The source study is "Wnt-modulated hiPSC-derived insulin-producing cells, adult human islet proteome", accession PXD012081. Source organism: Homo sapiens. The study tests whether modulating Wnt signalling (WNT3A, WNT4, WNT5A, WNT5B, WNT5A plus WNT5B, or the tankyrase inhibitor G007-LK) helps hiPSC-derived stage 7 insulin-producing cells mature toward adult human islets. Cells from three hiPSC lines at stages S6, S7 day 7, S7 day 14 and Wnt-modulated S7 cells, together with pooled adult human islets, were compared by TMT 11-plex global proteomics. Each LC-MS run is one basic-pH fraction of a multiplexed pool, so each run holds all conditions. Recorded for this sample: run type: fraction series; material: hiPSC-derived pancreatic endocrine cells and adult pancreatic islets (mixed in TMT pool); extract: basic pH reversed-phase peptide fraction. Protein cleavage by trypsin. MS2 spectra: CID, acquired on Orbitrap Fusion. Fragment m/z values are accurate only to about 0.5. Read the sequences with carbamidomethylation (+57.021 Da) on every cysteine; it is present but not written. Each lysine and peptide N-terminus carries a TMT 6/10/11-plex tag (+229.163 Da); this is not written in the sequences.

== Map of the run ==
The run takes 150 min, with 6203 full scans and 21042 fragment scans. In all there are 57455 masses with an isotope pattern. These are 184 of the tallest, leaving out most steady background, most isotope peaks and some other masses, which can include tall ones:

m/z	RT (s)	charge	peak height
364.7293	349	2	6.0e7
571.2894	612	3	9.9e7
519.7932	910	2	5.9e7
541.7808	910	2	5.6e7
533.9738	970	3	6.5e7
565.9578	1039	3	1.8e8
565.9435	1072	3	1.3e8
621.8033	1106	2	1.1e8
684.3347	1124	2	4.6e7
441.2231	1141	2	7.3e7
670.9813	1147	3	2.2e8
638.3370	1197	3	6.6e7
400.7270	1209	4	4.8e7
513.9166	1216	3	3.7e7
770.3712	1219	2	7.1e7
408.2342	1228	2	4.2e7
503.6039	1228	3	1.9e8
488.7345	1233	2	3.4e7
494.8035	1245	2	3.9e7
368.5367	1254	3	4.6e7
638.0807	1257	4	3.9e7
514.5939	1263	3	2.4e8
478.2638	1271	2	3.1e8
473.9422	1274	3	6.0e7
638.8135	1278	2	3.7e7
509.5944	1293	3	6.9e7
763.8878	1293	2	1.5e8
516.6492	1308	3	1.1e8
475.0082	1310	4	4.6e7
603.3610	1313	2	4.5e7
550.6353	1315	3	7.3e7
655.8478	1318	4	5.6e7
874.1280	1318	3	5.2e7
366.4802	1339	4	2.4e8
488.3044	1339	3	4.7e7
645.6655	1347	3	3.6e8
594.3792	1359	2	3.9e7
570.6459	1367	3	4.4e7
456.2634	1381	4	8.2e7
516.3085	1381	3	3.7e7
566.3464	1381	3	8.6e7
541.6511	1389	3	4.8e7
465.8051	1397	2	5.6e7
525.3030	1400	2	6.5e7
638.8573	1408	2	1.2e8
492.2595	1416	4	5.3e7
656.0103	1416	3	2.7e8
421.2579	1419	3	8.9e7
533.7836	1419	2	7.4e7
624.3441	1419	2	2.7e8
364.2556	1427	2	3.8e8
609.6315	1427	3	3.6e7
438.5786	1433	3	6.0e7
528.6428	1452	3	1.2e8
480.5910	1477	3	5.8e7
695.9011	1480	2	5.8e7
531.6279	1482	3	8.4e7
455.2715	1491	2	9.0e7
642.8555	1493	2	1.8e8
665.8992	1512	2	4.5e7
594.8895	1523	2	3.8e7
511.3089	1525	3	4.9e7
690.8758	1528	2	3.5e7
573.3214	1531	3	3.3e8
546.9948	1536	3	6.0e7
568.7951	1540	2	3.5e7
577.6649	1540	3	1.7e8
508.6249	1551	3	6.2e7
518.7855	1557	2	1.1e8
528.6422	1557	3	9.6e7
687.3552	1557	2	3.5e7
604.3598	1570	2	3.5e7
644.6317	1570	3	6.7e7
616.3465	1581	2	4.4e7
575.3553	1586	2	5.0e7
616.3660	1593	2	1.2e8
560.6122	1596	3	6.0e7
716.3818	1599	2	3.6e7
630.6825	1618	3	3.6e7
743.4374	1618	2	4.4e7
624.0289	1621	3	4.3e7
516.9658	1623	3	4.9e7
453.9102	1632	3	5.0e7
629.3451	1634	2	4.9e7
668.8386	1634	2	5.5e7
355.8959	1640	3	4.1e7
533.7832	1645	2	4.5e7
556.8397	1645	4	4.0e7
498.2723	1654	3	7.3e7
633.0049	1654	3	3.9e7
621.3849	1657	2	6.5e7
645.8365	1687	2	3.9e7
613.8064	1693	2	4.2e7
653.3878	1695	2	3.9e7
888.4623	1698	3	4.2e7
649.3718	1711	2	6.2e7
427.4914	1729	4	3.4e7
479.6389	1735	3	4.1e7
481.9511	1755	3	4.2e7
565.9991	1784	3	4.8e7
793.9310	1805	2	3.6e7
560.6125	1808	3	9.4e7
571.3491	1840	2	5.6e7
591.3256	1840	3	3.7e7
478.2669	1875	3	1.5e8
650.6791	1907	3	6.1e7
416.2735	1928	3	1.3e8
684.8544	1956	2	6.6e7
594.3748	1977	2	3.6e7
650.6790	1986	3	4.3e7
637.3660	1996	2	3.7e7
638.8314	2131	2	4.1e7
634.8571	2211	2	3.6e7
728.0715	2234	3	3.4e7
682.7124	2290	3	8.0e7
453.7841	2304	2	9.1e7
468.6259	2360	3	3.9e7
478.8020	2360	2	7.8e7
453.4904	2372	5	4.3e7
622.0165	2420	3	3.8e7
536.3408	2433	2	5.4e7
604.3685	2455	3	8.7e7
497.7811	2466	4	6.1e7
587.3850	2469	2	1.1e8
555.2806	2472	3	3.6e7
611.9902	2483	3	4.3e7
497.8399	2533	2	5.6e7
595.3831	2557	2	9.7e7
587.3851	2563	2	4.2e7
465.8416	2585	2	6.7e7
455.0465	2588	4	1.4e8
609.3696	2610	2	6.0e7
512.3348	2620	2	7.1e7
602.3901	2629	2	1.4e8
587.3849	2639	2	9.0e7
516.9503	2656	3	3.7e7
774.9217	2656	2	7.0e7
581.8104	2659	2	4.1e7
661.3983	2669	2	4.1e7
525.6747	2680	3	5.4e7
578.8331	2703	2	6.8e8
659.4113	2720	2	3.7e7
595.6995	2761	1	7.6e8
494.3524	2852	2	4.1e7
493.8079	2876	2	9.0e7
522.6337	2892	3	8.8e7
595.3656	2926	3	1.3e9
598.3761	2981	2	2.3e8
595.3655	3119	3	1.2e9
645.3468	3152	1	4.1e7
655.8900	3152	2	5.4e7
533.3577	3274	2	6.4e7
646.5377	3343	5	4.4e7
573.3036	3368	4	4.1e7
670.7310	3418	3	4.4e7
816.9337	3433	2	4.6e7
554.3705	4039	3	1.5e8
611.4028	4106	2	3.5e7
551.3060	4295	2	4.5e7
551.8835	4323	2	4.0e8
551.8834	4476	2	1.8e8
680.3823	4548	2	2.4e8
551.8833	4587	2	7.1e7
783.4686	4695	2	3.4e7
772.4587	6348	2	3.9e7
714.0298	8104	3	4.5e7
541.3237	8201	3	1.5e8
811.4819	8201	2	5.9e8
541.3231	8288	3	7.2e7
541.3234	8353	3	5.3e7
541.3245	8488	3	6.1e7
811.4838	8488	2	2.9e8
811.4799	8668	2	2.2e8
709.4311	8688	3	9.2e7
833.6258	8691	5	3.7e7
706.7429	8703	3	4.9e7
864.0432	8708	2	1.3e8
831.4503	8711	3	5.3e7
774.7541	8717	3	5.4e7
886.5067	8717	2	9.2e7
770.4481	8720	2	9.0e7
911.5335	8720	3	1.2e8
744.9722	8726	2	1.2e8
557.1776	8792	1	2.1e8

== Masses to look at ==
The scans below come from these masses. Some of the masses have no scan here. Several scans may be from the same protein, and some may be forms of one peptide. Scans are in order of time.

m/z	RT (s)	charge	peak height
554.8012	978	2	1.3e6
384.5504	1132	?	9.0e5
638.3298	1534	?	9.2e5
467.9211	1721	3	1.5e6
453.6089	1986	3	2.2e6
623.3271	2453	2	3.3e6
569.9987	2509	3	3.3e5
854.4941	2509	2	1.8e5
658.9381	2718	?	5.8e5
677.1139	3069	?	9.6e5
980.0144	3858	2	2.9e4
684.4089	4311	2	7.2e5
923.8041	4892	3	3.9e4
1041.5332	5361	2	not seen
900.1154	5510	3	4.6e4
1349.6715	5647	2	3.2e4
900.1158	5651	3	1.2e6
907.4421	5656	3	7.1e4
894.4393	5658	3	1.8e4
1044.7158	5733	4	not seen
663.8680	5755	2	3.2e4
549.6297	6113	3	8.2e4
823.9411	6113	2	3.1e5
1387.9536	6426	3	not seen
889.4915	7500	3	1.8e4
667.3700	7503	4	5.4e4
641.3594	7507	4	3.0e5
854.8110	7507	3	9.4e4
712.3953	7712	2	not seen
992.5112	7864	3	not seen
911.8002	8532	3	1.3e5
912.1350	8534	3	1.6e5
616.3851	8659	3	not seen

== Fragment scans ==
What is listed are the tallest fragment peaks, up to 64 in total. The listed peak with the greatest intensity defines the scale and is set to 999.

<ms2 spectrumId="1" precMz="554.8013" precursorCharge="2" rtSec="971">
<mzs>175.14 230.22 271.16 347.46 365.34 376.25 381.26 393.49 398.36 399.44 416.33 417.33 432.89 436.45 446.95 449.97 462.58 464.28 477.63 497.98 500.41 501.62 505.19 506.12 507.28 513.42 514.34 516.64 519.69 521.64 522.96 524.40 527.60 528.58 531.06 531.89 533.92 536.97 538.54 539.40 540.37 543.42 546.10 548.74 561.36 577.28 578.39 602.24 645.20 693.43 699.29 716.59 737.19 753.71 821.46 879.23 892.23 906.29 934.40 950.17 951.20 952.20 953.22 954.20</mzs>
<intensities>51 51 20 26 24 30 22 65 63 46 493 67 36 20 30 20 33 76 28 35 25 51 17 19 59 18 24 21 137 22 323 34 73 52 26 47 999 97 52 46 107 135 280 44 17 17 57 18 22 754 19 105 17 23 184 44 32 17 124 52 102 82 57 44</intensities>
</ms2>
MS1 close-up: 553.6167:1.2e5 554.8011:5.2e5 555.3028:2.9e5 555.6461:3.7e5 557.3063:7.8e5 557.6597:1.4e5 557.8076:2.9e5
Peak assignments: {"y1": 175.14, "y3": 416.33, "y6": 716.59, "b2": 507.28, "b3": 578.39, "b4": 693.43, "b5": 821.46, "b6": 934.40, "y3-H2O": 398.36, "y4-NH3": 514.34, "b3-NH3": 561.36, "a1": 365.34, "prec-H2O++": 546.10, "y3 iso1": 417.33}
Top hit: YNADQIR [99%]
Protein: Ubiquitin-protein ligase E3A (UBE3A, Q05086)

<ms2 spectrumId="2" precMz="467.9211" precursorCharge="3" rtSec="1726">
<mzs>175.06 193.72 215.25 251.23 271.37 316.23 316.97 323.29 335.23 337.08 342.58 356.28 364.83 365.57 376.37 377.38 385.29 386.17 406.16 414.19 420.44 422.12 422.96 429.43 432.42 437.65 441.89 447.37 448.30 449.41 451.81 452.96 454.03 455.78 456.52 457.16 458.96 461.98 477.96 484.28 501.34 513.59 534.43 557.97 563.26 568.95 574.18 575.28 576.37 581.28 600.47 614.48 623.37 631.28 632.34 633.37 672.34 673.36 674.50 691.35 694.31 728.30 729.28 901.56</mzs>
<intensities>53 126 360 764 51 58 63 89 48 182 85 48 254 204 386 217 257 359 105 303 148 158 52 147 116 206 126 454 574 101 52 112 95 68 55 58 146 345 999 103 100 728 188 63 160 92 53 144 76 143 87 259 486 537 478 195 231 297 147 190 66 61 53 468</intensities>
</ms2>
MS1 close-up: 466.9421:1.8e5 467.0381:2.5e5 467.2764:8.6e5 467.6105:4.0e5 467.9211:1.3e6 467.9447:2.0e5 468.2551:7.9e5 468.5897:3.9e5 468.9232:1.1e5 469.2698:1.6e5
Peak assignments: {"y1": 175.06, "y2": 335.23, "y3": 448.30, "y4": 563.26, "y5": 691.35, "y7": 901.56, "b1": 386.17, "b1++": 193.72, "b2": 501.34, "b2++": 251.23, "b4++": 356.28, "b5++": 420.44, "b6++": 477.96, "b7++": 534.43, "b8++": 614.48, "b2-NH3": 484.28, "b3-NH3": 581.28, "prec-H2O+++": 461.98, "y3 iso1": 449.41}
Top hit: RDPLQDICR [99%]
Protein: Glucose 1,6-bisphosphate synthase (PGM2L1, Q6PCE3)

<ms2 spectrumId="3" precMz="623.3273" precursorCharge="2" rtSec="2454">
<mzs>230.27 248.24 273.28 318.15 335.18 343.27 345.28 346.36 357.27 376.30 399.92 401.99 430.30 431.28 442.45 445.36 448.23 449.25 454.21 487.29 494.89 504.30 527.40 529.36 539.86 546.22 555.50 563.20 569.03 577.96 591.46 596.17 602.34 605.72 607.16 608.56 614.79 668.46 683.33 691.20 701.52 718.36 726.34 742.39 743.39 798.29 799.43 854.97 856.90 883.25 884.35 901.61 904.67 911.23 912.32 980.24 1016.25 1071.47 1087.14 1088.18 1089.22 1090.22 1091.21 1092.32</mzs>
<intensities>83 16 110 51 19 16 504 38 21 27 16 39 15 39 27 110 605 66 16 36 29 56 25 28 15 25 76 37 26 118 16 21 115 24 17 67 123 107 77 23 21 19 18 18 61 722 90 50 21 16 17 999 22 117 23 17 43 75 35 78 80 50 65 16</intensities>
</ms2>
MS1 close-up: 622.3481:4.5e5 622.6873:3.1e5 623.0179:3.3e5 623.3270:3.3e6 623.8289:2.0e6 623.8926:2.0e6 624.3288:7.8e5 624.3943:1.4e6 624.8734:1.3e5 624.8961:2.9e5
Compared with scan 2, the neutral mass is about 156.10 Da lighter. Shared peaks include scan 2's y3, y4, y5 and y7. Shifted by that mass: that scan's b2 to 345.28 (b1 here).
Peak assignments: {"y3": 448.23, "y4": 563.20, "y5": 691.20, "y7": 901.61, "b1": 345.28, "b3": 555.50, "b4": 683.33, "b5": 798.29, "b6": 911.23, "b7": 1071.47, "y2-NH3": 318.15, "y3-NH3": 431.28, "y4-NH3": 546.22, "y4-H2O++": 273.28, "a3": 527.40, "y3 iso1": 449.25, "b5 iso1": 799.43, "b6 iso1": 912.32}
Top hit: DPLQDICR [99%]
Protein: Glucose 1,6-bisphosphate synthase (PGM2L1, Q6PCE3)

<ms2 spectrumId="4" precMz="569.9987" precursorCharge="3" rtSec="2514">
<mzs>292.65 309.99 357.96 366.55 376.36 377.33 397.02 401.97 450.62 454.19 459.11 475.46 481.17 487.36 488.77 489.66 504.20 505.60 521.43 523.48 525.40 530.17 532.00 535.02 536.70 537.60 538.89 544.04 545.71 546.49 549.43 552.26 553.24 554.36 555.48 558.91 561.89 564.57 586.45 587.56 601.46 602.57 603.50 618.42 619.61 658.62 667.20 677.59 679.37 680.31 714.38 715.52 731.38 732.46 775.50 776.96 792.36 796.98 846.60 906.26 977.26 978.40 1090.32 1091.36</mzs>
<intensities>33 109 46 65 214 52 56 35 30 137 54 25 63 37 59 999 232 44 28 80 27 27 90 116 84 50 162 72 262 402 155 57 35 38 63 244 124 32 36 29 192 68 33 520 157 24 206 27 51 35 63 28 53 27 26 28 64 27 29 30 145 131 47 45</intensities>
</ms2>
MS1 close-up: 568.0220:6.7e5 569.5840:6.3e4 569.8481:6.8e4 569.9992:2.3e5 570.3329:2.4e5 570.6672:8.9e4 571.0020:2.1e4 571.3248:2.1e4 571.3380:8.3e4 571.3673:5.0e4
Peak assignments: {"y1": 376.36, "y2": 504.20, "y3": 618.42, "y3++": 309.99, "y4": 731.38, "b4": 679.37, "b5": 792.36, "b6++": 454.19, "b7": 977.26, "b7++": 489.66, "b8++": 545.71, "y4-NH3": 714.38, "b8-H2O++": 536.70, "y1 iso1": 377.33, "y3 iso1": 619.61, "y4-NH3 iso1": 715.52, "y4 iso1": 732.46}
Top hit: QYTGINAINQK [99%]
Protein: Actin-related protein 3B (ACTR3B, Q9P1U1) (or a close relative)

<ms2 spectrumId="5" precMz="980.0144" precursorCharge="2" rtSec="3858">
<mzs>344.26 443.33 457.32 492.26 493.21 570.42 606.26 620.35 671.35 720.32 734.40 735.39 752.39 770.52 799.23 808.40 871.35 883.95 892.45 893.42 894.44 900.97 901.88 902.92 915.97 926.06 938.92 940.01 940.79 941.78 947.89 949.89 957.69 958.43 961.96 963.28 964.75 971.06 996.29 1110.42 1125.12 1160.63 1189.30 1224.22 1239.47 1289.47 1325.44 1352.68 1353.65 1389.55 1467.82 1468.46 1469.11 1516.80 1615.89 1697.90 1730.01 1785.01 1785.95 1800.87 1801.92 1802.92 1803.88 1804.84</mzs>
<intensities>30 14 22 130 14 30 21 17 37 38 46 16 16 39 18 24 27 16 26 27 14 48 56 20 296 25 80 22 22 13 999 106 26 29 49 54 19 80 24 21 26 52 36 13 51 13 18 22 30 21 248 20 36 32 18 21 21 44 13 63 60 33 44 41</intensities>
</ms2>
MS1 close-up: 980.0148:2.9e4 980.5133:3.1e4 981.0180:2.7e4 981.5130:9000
Peak assignments: {"y10": 1389.55, "y12++": 808.40, "b1": 344.26, "b2": 457.32, "b3": 570.42, "b4": 671.35, "b5": 770.52, "b6": 871.35, "b7": 958.43, "b9": 1160.63, "y6-H2O++": 492.26, "prec-H2O++": 971.06}
Top hit: NLLTVTSSDEM[Oxidation]M[Oxidation]K [90%]
Protein: DNA-dependent protein kinase catalytic subunit (PRKDC, P78527)

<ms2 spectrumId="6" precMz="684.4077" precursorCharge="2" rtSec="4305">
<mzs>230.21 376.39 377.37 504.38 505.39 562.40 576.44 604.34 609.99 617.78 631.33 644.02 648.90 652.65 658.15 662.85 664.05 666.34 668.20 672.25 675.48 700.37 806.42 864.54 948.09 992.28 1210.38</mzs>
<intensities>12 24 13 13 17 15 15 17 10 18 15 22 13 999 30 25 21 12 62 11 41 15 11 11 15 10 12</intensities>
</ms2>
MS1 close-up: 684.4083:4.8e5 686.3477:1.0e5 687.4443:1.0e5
Peak assignments: {"y1": 376.39, "y2": 504.38, "b2": 505.39, "b5": 864.54, "a3": 576.44, "prec-H2O++": 675.48}
Top hit: FQVM[Oxidation]IQK [90%]
Protein: Trafficking protein particle complex subunit 6B (TRAPPC6B, Q86SZ2)

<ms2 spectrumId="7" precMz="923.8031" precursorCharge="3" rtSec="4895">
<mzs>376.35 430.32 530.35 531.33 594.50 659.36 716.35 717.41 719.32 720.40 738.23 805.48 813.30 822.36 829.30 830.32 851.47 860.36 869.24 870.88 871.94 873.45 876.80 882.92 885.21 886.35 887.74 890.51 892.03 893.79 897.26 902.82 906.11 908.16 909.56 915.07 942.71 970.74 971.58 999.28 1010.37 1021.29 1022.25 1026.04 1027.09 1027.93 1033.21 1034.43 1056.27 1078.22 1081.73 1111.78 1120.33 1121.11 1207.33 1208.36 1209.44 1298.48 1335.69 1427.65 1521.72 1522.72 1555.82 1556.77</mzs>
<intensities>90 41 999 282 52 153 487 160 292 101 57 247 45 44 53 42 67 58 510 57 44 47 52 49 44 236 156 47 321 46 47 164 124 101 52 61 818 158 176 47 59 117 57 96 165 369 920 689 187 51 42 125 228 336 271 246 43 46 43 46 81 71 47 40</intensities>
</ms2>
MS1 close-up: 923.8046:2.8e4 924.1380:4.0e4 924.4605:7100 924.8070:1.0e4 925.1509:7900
Peak assignments: {"y1": 376.35, "y3": 530.35, "y4": 659.36, "y5": 716.35, "y15++": 869.24, "y18++": 1026.04, "b2": 430.32, "b4": 719.32, "b6": 873.45, "b10": 1298.48, "b11": 1427.65, "b15++": 942.71, "b16++": 970.74, "b17++": 1027.93, "b18++": 1056.27, "b19++": 1120.33, "y7 or b14++": 886.35, "y3 iso1": 531.33, "y5 iso1": 717.41, "b4 iso1": 720.40}
Top hit: TVCEPGCPPAEQSQLGLGEPGK [99%]
Protein: Myelin transcription factor 1 (MYT1, Q01538)

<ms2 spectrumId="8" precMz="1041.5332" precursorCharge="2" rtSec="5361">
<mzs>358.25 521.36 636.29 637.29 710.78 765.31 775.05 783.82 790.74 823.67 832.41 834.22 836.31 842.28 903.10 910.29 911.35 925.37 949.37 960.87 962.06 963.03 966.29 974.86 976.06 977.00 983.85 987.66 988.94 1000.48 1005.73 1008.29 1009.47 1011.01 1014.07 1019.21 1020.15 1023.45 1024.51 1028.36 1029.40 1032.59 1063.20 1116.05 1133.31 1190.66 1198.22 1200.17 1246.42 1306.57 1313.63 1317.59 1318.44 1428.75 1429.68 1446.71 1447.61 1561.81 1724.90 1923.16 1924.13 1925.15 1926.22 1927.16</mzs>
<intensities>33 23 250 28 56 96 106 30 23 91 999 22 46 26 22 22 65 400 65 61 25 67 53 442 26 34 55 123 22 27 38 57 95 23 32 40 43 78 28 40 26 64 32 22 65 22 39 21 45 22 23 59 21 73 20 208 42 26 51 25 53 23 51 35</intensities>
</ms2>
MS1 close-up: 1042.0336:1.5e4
Peak assignments: {"y9": 1317.59, "y10": 1446.71, "y11": 1561.81, "y12": 1724.90, "b1": 358.25, "b2": 521.36, "b3": 636.29, "b4": 765.31, "b5": 836.31, "b6": 949.37, "b9++": 775.05, "b10++": 832.41, "b11++": 925.37, "b12++": 974.86, "y10-H2O": 1428.75, "b10-H2O++ or b10-NH3++": 823.67, "prec-H2O++": 1032.59, "b3 iso1": 637.29, "y9 iso1": 1318.44, "y10 iso1": 1447.61}
Top hit: QYDEALNKQDWVD [99%]
Protein: DNA-dependent protein kinase catalytic subunit (PRKDC, P78527)

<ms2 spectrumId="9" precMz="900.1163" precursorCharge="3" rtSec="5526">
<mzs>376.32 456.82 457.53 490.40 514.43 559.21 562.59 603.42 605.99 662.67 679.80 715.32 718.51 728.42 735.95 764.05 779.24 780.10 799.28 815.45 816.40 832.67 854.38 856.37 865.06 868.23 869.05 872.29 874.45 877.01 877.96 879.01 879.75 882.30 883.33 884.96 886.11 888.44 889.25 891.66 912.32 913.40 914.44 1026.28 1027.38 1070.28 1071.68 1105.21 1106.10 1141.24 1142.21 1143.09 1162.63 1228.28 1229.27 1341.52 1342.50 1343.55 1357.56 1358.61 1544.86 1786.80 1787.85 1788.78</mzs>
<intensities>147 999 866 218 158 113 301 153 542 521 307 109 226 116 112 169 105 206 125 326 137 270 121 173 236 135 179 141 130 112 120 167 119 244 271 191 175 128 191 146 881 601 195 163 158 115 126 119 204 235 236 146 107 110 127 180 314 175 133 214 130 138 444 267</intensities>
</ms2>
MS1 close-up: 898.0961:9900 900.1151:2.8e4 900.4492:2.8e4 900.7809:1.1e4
Peak assignments: {"y1": 376.32, "y2": 490.40, "y3": 603.42, "y4": 718.51, "y5": 815.45, "y6": 912.32, "y6++": 456.82, "y7": 1026.28, "y10": 1357.56, "y10++": 679.80, "y11++": 735.95, "y12++": 779.24, "b3": 559.21, "b5": 882.30, "b10": 1341.52, "b14": 1786.80, "b18++": 1105.21, "b10-H2O++": 662.67, "b14-H2O++": 884.96, "a5": 854.38, "b7 or y17++": 1070.28, "y5 iso1": 816.40, "y6 iso1": 913.40}
Top hit: SLEYCSTASIDSENPPDLNK [99%]
Protein: DNA-dependent protein kinase catalytic subunit (PRKDC, P78527)

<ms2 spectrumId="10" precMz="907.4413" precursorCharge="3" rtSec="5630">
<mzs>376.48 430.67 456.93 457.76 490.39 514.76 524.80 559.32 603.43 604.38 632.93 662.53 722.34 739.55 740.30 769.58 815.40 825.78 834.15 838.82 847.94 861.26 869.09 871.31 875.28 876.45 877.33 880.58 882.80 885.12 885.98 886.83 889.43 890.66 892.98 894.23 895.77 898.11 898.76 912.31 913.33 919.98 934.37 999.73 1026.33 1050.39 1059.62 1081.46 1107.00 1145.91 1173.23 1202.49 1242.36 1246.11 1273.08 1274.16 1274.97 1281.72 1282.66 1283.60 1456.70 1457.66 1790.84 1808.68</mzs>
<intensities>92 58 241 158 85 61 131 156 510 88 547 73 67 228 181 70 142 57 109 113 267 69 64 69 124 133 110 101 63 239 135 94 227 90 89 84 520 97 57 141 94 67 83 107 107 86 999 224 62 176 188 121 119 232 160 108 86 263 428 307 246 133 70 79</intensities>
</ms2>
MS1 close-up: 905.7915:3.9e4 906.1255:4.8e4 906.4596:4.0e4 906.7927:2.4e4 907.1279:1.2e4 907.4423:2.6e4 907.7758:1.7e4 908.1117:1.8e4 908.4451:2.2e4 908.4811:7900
Relative to scan 9, this peptide measures about 21.97 Da heavier. Recurring here: that scan's b3, y1, y2, y3, y5, y6, y6++ and y7. Moved by the same mass: that scan's b14 to 1808.68.
Peak assignments: {"y1": 376.48, "y2": 490.39, "y3": 603.43, "y5": 815.40, "y6": 912.31, "y6++": 456.93, "y7": 1026.33, "y13++": 825.78, "y14++": 876.45, "y15++": 919.98, "y16++": 999.73, "y17++": 1081.46, "y18++": 1145.91, "y19++": 1202.49, "b3": 559.32, "b4": 722.34, "b11++": 740.30, "b13++": 847.94, "b14": 1808.68, "b17++": 1059.62, "b19++": 1173.23, "b10-H2O++": 662.53, "b13-H2O++": 838.82, "b14-H2O": 1790.84, "b14-H2O++": 895.77, "b17-H2O++": 1050.39, "b18-H2O++": 1107.00, "y3 iso1": 604.38, "y6 iso1": 913.33}
Top hit: SLEYCSTASIDSENPPDLNK with a sodium ion in place of a proton (+21.982 Da) (unlocalised) [90%]
Protein: DNA-dependent protein kinase catalytic subunit (PRKDC, P78527)

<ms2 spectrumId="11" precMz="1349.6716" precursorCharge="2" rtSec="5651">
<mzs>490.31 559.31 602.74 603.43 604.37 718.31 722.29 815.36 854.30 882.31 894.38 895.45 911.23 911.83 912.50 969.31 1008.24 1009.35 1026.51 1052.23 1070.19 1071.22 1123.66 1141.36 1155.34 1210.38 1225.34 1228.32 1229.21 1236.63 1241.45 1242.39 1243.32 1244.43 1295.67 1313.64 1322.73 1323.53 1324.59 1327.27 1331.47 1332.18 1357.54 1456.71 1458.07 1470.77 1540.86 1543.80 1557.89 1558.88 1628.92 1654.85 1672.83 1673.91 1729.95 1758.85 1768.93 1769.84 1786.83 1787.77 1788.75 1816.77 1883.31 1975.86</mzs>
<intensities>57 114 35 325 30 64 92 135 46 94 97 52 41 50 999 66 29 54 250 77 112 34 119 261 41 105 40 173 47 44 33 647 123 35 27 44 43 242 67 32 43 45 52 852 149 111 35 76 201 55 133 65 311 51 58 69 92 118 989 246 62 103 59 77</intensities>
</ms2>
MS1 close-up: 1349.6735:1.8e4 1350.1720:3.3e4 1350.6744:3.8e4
Same neutral mass as scan 9, at another charge, but 2 min later. Recurring here: that scan's b14, y2, y3, y4, y5, y6, y7 and y10.
Peak assignments: {"y2": 490.31, "y3": 603.43, "y4": 718.31, "y5": 815.36, "y6": 912.50, "y7": 1026.51, "y9": 1242.39, "y10": 1357.54, "y11": 1470.77, "y12": 1557.89, "y13": 1628.92, "y14": 1729.95, "y15": 1816.77, "b3": 559.31, "b4": 722.29, "b5": 882.31, "b6": 969.31, "b8": 1141.36, "b9": 1228.32, "b11": 1456.71, "b12": 1543.80, "b13": 1672.83, "b14": 1786.83, "y6-H2O": 894.38, "y12-NH3": 1540.86, "b8-H2O": 1123.66, "b9-H2O": 1210.38, "b10-H2O": 1323.53, "b13-H2O": 1654.85, "b14-H2O": 1768.93, "b14-NH3": 1769.84, "a5": 854.30, "a10": 1313.64, "a14": 1758.85, "b7 or y17++": 1070.19, "y3 iso1": 604.37, "b9 iso1": 1229.21, "y9 iso1": 1243.32, "b10-H2O iso1": 1324.59, "y12 iso1": 1558.88, "b13 iso1": 1673.91, "b14 iso1": 1787.77}
Top hit: SLEYCSTASIDSENPPDLNK [99%]
Protein: DNA-dependent protein kinase catalytic subunit (PRKDC, P78527)

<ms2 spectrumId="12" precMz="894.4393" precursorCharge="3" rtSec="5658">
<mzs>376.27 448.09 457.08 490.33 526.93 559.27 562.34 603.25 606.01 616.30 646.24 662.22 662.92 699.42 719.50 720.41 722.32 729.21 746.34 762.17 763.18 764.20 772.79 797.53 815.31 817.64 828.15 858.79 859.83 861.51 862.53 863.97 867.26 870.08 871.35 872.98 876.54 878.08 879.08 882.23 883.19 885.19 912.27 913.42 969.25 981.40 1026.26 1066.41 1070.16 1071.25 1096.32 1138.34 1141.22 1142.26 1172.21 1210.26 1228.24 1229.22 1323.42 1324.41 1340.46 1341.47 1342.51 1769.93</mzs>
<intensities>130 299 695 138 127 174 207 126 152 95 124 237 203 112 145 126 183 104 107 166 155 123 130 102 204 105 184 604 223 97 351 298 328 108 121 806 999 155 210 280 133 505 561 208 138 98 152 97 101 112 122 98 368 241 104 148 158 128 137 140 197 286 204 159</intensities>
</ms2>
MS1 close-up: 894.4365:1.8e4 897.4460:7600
Peak assignments: {"y3": 603.25, "y5": 815.31, "y6": 912.27, "y6++": 457.08, "y8": 1138.34, "y10": 1340.46, "b3": 559.27, "b4": 722.32, "b5": 882.23, "b6": 969.25, "b8": 1141.22, "b10": 1341.47, "b11++": 729.21, "b12++": 772.79, "b14++": 885.19, "b18++": 1096.32, "b14-H2O++": 876.54, "y10-NH3 or b10-H2O": 1323.42, "b5 iso1": 883.19, "y6 iso1": 913.42, "b8 iso1": 1142.26, "b10 iso1": 1342.51}
Top hit: SLEYCSTASIDSEN[Ammonia-loss]PPDLNK [40%]
Protein: DNA-dependent protein kinase catalytic subunit (PRKDC, P78527), if the peptide is right

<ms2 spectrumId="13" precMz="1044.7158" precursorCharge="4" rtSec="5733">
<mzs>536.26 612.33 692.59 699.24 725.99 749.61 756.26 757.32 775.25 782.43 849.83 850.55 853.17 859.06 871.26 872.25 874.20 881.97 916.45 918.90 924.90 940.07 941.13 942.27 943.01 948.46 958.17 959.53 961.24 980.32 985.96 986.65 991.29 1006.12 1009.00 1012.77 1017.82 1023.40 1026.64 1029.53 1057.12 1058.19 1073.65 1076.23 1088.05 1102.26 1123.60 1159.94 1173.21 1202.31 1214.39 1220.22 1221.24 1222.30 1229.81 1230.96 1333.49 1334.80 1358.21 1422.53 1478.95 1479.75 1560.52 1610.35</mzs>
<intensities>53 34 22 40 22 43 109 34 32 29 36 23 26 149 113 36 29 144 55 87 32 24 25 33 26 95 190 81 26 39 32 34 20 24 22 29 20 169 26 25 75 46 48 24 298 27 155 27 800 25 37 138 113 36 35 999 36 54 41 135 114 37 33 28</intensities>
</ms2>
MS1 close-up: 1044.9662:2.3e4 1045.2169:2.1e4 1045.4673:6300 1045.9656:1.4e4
Peak assignments: {"y4": 536.26, "y5": 699.24, "y6": 756.26, "y7": 871.26, "y8": 958.17, "y10": 1220.22, "y11": 1333.49, "y16++": 859.06, "y17++": 916.45, "b7": 948.46, "b13++": 881.97, "b17++": 1088.05, "b18++": 1123.60, "b19++": 1173.21, "b20++": 1230.96, "b23++": 1358.21, "b25++": 1422.53, "b26++": 1478.95, "y7-H2O": 853.17, "y6 iso1": 757.32, "y7 iso1": 872.25, "y10 iso1": 1221.24}
Top hit: SM[Oxidation]QPGSDQNHFCQPTDVAVDPGTGAIYVSDGYCNSR [90%]
Protein: Peptidyl-glycine alpha-amidating monooxygenase (PAM, P19021)

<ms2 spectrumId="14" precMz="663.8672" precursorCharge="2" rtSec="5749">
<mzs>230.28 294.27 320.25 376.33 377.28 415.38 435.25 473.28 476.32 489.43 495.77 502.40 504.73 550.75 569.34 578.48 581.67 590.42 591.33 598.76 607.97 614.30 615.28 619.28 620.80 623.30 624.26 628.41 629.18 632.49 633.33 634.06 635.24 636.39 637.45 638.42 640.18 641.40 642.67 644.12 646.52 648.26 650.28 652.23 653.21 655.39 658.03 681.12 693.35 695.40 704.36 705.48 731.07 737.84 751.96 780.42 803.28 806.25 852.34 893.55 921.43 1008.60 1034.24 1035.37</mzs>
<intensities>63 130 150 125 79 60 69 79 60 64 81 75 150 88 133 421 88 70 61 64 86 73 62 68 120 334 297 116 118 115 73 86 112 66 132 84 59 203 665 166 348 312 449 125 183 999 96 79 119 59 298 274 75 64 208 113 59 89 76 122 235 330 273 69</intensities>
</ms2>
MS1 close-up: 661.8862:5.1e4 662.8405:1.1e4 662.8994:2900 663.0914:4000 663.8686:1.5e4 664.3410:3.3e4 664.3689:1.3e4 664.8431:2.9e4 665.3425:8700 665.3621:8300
Peak assignments: {"y5": 623.30, "b2": 476.32, "b4": 704.36}
Top hit: FVIDVGYER [90%]
Protein: Actin-related protein 3B (ACTR3B, Q9P1U1) (or a close relative)

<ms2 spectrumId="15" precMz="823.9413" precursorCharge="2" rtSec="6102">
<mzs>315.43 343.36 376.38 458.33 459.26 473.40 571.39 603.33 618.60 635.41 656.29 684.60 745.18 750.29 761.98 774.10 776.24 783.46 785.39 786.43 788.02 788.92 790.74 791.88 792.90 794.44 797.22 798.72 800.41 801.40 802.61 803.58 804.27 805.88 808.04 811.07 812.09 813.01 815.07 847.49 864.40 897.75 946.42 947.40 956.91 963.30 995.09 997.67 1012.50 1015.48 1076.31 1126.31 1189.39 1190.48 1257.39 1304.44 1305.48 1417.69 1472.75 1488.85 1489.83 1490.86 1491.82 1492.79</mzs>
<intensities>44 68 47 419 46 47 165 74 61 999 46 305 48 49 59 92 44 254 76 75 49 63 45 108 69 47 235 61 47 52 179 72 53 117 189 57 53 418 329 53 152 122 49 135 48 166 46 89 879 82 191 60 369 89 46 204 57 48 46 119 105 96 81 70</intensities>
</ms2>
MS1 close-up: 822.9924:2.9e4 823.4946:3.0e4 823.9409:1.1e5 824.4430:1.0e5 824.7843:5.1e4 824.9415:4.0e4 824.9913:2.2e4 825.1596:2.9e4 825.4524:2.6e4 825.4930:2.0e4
Peak assignments: {"y6": 635.41, "y7": 750.29, "y8": 864.40, "y9": 963.30, "y10": 1076.31, "y11": 1189.39, "y12": 1304.44, "b1": 343.36, "b2": 458.33, "b3": 571.39, "b4": 684.60, "b5": 783.46, "b6": 897.75, "b7": 1012.50, "b12": 1472.75, "y9-NH3": 946.42, "a1": 315.43, "prec-H2O++": 815.07, "b2 iso1": 459.26, "y11 iso1": 1190.48, "y12 iso1": 1305.48}
Top hit: IDILVNN[Deamidated]GGMSQR [99%]
Protein: Dehydrogenase/reductase SDR family member 7 (DHRS7, Q9Y394)

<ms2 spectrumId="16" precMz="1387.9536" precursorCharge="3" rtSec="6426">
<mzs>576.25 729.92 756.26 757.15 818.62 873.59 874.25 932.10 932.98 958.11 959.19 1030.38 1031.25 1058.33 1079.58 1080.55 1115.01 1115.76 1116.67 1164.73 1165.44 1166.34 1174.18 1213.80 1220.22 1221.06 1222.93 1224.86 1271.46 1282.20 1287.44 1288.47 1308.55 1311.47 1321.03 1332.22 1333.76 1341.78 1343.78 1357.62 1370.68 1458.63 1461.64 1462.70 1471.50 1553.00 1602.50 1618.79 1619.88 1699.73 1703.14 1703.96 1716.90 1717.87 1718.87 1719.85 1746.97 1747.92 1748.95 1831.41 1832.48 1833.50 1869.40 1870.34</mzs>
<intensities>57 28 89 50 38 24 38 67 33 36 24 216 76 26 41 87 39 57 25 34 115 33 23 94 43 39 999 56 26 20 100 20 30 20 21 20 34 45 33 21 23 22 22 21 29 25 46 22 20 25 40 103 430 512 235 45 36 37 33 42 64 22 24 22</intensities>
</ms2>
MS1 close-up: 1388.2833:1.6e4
Peak assignments: {"y6": 756.26, "y8": 958.11, "y10": 1220.22, "y16": 1716.90, "b3": 576.25, "b10": 1311.47, "b11": 1458.63, "b16++": 1030.38, "b19++": 1165.44, "b20++": 1222.93, "y15-NH3": 1602.50, "b20-H2O++ or b20-NH3++": 1213.80, "y6 iso1": 757.15, "y8 iso1": 959.19, "y10 iso1": 1221.06, "y16 iso1": 1717.87}
Top hit: SMQPGSDQNHFCQPTDVAVDPGTGAIYVSDGYCNSR isolated at M+2 [65%]; alternatively SMQPGSDQNHFCQ[Deamidated]PTDVAVDPGTGAIYVSDGYCNSR isolated at M+1 [25%]
Protein: Peptidyl-glycine alpha-amidating monooxygenase (PAM, P19021)

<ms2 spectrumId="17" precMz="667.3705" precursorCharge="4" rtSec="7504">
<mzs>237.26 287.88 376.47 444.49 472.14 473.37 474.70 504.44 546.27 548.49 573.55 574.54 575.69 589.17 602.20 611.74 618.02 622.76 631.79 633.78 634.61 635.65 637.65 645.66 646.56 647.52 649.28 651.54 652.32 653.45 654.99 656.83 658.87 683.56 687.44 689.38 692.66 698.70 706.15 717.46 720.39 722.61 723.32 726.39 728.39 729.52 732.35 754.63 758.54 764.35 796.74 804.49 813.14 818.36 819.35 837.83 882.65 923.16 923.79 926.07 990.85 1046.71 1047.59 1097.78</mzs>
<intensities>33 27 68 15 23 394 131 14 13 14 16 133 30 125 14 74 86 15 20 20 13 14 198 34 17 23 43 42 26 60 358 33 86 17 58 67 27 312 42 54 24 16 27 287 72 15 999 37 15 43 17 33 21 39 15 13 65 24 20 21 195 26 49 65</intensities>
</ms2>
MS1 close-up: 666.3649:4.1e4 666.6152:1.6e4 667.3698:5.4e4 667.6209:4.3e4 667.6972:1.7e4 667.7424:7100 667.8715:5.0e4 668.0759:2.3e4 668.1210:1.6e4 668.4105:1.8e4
Peak assignments: {"y1": 376.47, "y2": 473.37, "y2++": 237.26, "y3": 574.54, "y3++": 287.88, "y4": 687.44, "b11++": 754.63, "b13++": 882.65, "b14++": 926.07, "b14+++": 618.02, "b15++": 990.85, "b16+++": 698.70, "b17++": 1097.78, "b17+++": 732.35, "b15-H2O+++": 654.99, "b17-H2O+++": 726.39, "y3 iso1": 575.69}
Top hit: VTHLFDVHSLEQQSEITPK [99%]
Protein: Ubiquitin carboxyl-terminal hydrolase 30 (USP30, Q70CQ3)

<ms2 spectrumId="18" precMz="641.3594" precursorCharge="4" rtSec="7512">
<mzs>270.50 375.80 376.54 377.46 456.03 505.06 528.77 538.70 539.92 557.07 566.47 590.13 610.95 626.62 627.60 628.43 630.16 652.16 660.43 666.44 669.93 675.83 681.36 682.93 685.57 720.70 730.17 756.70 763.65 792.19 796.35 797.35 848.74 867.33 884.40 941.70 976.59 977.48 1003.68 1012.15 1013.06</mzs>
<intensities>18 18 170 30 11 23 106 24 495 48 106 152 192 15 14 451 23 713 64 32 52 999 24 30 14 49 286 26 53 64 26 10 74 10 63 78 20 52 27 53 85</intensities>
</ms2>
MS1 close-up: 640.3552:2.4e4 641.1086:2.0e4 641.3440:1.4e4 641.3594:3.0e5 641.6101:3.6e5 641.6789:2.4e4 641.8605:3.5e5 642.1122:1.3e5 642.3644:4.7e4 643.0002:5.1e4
Peak assignments: {"y1": 376.54, "y4": 681.36, "y5": 796.35, "b9++": 682.93, "b10++": 756.70, "b11++": 792.19, "b11+++": 528.77, "b12++": 848.74, "b12+++": 566.47, "b13+++": 590.13, "b14++": 941.70, "b14+++": 628.43, "b15+++": 652.16, "b16+++": 675.83, "b16-H2O++": 1003.68, "y1 iso1": 377.46, "y5 iso1": 797.35}
Top hit: ELYERPPHLFAIADAAYK [90%]
Protein: Unconventional myosin-Id (MYO1D, O94832)

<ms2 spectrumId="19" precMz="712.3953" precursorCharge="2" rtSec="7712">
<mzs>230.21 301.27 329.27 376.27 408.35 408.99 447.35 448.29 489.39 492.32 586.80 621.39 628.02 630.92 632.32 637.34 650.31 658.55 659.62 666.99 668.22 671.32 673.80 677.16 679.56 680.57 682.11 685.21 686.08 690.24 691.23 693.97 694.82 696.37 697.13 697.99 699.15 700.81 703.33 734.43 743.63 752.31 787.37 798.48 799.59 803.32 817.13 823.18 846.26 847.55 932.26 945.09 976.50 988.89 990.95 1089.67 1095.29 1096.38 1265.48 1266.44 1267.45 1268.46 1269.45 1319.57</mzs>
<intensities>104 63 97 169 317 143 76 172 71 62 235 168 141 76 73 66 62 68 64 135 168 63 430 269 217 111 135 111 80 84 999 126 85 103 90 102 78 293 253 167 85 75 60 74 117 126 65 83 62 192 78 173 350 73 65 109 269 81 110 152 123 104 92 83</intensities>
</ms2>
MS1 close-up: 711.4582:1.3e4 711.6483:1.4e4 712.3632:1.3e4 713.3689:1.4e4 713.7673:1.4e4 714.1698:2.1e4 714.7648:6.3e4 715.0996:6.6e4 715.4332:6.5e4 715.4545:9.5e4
Peak assignments: {"y3": 448.29, "y5": 690.24, "y6": 803.32, "b1": 329.27, "b2": 492.32, "b3": 621.39, "b4": 734.43, "b5": 847.55, "b6": 976.50, "b7": 1089.67, "a1": 301.27, "prec-H2O++": 703.33}
Top hit: VYEILELCR [99%]
Protein: Ubiquitin-protein ligase E3A (UBE3A, Q05086)

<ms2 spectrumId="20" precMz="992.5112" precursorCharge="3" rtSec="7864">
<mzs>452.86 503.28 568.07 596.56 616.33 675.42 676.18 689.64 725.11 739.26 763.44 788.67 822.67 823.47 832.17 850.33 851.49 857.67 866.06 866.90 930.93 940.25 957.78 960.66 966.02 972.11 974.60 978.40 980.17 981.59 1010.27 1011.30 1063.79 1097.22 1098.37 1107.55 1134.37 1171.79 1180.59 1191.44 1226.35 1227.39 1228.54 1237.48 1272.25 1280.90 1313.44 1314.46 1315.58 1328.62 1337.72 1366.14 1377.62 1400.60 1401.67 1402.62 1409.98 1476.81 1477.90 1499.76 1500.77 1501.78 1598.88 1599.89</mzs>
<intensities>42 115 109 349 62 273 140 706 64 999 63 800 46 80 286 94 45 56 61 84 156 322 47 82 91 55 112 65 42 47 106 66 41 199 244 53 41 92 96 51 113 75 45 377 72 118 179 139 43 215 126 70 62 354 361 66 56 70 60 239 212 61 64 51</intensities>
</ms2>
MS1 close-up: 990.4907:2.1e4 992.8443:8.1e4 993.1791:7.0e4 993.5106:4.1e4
Peak assignments: {"y5": 503.28, "y6": 616.33, "y7": 763.44, "y8": 850.33, "y9": 1010.27, "y10": 1097.22, "y11": 1226.35, "y12": 1313.44, "y13": 1400.60, "y14": 1499.76, "y15": 1598.88, "b4++": 452.86, "b6": 1134.37, "b6++": 568.07, "b7": 1191.44, "b7++": 596.56, "b8": 1377.62, "b8++": 689.64, "b9": 1476.81, "b9++": 739.26, "b10++": 788.67, "b11++": 832.17, "b13++": 940.25, "b17++": 1180.59, "b18++": 1237.48, "b19++": 1280.90, "b22++": 1401.67, "b13-H2O++": 930.93, "b14-H2O++": 974.60, "b12-NH3++ or b12-H2O++": 866.90, "b16-H2O++ or b16-NH3++": 1098.37, "b20-NH3++ or b20-H2O++": 1328.62, "y8 iso1": 851.49, "y9 iso1": 1011.30, "y11 iso1": 1227.39, "y12 iso1": 1314.46, "b9 iso1": 1477.90, "y14 iso1": 1500.77, "y15 iso1": 1599.89}
Top hit: KTSETEGWVVSSESCSFLSIGAR [99%]
Protein: Amidophosphoribosyltransferase (PPAT, Q06203)

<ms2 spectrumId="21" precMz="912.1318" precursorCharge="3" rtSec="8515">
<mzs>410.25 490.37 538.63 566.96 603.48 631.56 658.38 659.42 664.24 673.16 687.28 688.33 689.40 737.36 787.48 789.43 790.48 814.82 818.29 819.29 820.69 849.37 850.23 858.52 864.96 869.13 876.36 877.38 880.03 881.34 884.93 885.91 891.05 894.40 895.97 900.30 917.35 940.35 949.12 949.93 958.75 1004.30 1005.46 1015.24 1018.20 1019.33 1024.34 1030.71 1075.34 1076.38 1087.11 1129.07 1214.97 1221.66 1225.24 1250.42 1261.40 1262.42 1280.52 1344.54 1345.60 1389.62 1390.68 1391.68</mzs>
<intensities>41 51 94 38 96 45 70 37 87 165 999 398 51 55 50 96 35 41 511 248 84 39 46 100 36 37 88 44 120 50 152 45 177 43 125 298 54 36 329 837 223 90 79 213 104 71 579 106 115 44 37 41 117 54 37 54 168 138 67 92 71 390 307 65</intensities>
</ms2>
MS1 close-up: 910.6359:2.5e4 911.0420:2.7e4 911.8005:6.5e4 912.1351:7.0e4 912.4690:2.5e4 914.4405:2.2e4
Peak assignments: {"y6": 687.28, "y7": 818.29, "y8": 917.35, "y9": 1018.20, "y12++": 673.16, "y13++": 737.36, "b2": 490.37, "b3": 603.48, "b5": 789.43, "b6": 876.36, "b7": 1004.30, "b8": 1075.34, "b10": 1261.40, "b11": 1389.62, "b16++": 958.75, "b17++": 1024.34, "b21++": 1214.97, "b22++": 1280.52, "y12-H2O++": 664.24, "b16-H2O++": 949.93, "b6-H2O or b14++": 858.52, "y8-NH3 or b15-H2O++": 900.30, "y6 iso1": 688.33, "b5 iso1": 790.48, "y7 iso1": 819.29, "b6 iso1": 877.38, "y9 iso1": 1019.33, "b8 iso1": 1076.38, "b10 iso1": 1262.42, "b11 iso1": 1390.68}
Top hit: FIIGESQAGEQPTQ[Deamidated]TVMPGQVMR [30%]; alternatively FIIGESQAGEQ[Deamidated]PTQTVMPGQVMR [20%]; alternatively FIIGESQAGEQPTQTVMPGQ[Deamidated]VMR [15%]; alternatively FIIGESQ[Deamidated]AGEQPTQTVMPGQVMR [15%]
Protein: Gephyrin (GPHN, Q9NQX3)

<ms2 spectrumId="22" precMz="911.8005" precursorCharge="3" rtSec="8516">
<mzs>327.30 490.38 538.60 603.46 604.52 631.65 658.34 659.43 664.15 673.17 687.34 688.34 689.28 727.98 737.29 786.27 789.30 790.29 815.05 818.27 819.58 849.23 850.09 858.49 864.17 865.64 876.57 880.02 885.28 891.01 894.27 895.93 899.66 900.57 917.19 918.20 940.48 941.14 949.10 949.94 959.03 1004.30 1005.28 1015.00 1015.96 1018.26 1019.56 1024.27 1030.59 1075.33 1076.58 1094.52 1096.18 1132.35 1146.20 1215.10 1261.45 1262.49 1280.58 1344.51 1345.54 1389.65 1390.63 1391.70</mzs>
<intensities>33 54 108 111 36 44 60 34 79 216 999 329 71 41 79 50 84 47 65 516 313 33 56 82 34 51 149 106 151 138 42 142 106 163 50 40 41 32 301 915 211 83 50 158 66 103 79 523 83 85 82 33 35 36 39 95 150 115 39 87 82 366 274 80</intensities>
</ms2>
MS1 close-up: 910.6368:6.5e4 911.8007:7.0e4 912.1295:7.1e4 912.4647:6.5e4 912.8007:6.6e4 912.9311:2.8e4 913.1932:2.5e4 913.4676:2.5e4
Peak assignments: {"y6": 687.34, "y7": 818.27, "y9": 1018.26, "y12": 1344.51, "y12++": 673.17, "y16++": 865.64, "b2": 490.38, "b3": 603.46, "b5": 789.30, "b6": 876.57, "b7": 1004.30, "b8": 1075.33, "b10": 1261.45, "b11": 1389.65, "b17++": 1024.27, "b21++": 1215.10, "y13-H2O++": 727.98, "b17-H2O++": 1015.00, "b14++ or b6-H2O": 858.49, "b3 iso1": 604.52, "y6 iso1": 688.34, "b5 iso1": 790.29, "b7 iso1": 1005.28, "b10 iso1": 1262.49, "y12 iso1": 1345.54, "b11 iso1": 1390.63}
Top hit: FIIGESQAGEQPTQTVMPGQVMR [99%]
Protein: Gephyrin (GPHN, Q9NQX3)

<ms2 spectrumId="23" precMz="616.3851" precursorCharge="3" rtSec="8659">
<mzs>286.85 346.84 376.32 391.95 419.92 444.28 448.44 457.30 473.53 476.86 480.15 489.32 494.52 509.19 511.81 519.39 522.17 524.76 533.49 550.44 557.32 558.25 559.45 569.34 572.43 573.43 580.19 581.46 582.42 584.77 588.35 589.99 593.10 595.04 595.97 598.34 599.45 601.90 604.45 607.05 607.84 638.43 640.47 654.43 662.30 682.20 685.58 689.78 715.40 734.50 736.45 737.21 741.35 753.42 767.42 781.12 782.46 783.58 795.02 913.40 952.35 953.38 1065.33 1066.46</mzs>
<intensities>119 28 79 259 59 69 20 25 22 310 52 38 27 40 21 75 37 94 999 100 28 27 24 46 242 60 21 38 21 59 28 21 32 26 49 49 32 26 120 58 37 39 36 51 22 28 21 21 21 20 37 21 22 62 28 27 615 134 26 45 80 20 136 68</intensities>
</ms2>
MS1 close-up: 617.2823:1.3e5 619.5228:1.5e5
Peak assignments: {"y1": 376.32, "y3": 572.43, "y3++": 286.85, "y4": 685.58, "y5": 782.46, "y5++": 391.95, "b2": 444.28, "b5": 767.42, "b7": 952.35, "b7++": 476.86, "b8": 1065.33, "b8++": 533.49, "b8-H2O++ or b8-NH3++": 524.76, "y3 iso1": 573.43, "y5 iso1": 783.58, "b7 iso1": 953.38, "b8 iso1": 1066.46}
Top hit: TIPPEANIPIPVK [99%]
Protein: Peptidyl-glycine alpha-amidating monooxygenase (PAM, P19021)

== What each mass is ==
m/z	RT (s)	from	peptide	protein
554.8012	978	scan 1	YNADQIR	UBE3A
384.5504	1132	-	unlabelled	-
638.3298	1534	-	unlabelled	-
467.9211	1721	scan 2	RDPLQDICR	PGM2L1
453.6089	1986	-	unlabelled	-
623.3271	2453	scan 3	DPLQDICR	PGM2L1
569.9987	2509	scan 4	QYTGINAINQK	ACTR3B (or a close relative)
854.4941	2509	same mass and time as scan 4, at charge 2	QYTGINAINQK	ACTR3B (or a close relative)
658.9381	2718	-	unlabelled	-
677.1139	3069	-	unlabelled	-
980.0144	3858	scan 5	NLLTVTSSDEM[Oxidation]M[Oxidation]K	PRKDC
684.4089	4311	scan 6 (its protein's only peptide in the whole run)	FQVM[Oxidation]IQK	TRAPPC6B (rests on one peptide)
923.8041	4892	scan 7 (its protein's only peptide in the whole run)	TVCEPGCPPAEQSQLGLGEPGK	MYT1 (rests on one peptide)
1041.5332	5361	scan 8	QYDEALNKQDWVD	PRKDC
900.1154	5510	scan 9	SLEYCSTASIDSENPPDLNK	PRKDC
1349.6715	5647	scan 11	SLEYCSTASIDSENPPDLNK	PRKDC
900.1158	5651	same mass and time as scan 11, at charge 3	SLEYCSTASIDSENPPDLNK	PRKDC
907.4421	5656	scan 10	SLEYCSTASIDSENPPDLNK and a sodium ion in place of a proton (+21.982 Da), position not fixed by the fragments	PRKDC
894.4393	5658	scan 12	SLEYCSTASIDSEN[Ammonia-loss]PPDLNK (only a guess)	PRKDC, if the peptide is right
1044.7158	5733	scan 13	SM[Oxidation]QPGSDQNHFCQPTDVAVDPGTGAIYVSDGYCNSR	PAM
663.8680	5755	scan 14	FVIDVGYER	ACTR3B (or a close relative)
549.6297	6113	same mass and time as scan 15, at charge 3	IDILVNN[Deamidated]GGMSQR	DHRS7
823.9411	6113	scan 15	IDILVNN[Deamidated]GGMSQR	DHRS7
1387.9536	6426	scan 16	SMQPGSDQNHFCQPTDVAVDPGTGAIYVSDGYCNSR isolated at M+2 (uncertain)	PAM
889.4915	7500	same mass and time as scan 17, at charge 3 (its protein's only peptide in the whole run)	VTHLFDVHSLEQQSEITPK	USP30 (rests on one peptide)
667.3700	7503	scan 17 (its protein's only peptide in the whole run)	VTHLFDVHSLEQQSEITPK	USP30 (rests on one peptide)
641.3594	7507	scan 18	ELYERPPHLFAIADAAYK	MYO1D
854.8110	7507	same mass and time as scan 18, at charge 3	ELYERPPHLFAIADAAYK	MYO1D
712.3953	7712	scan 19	VYEILELCR	UBE3A
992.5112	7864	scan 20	KTSETEGWVVSSESCSFLSIGAR	PPAT
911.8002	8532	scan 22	FIIGESQAGEQPTQTVMPGQVMR	GPHN
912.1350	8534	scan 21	FIIGESQAGEQPTQ[Deamidated]TVMPGQVMR (site uncertain)	GPHN
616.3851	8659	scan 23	TIPPEANIPIPVK	PAM

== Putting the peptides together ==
- Scans 1 and 19: 2 peptides of Ubiquitin-protein ligase E3A (UBE3A, Q05086). These scans cover residues 133-141 and 331-337 of its 875 residues.
- Scans 2 and 3: 2 peptides of Glucose 1,6-bisphosphate synthase (PGM2L1, Q6PCE3). These scans cover residues 229-237 of its 622 residues.
- Scans 4 and 14: 2 peptides of Actin-related protein 3B (ACTR3B, Q9P1U1). These scans cover residues 255-265 and 267-275 of its 418 residues. Each could also come from a close relative.
- Scans 5, 8, 9, 10 and 11: 3 peptides of DNA-dependent protein kinase catalytic subunit (PRKDC, P78527). These scans cover residues 869-881, 2971-2983 and 3010-3029 of its 4128 residues. Scan 12 may belong here too.
- Scans 13, 16 and 23: 2 peptides of Peptidyl-glycine alpha-amidating monooxygenase (PAM, P19021). These scans cover residues 340-352 and 620-655 of its 973 residues.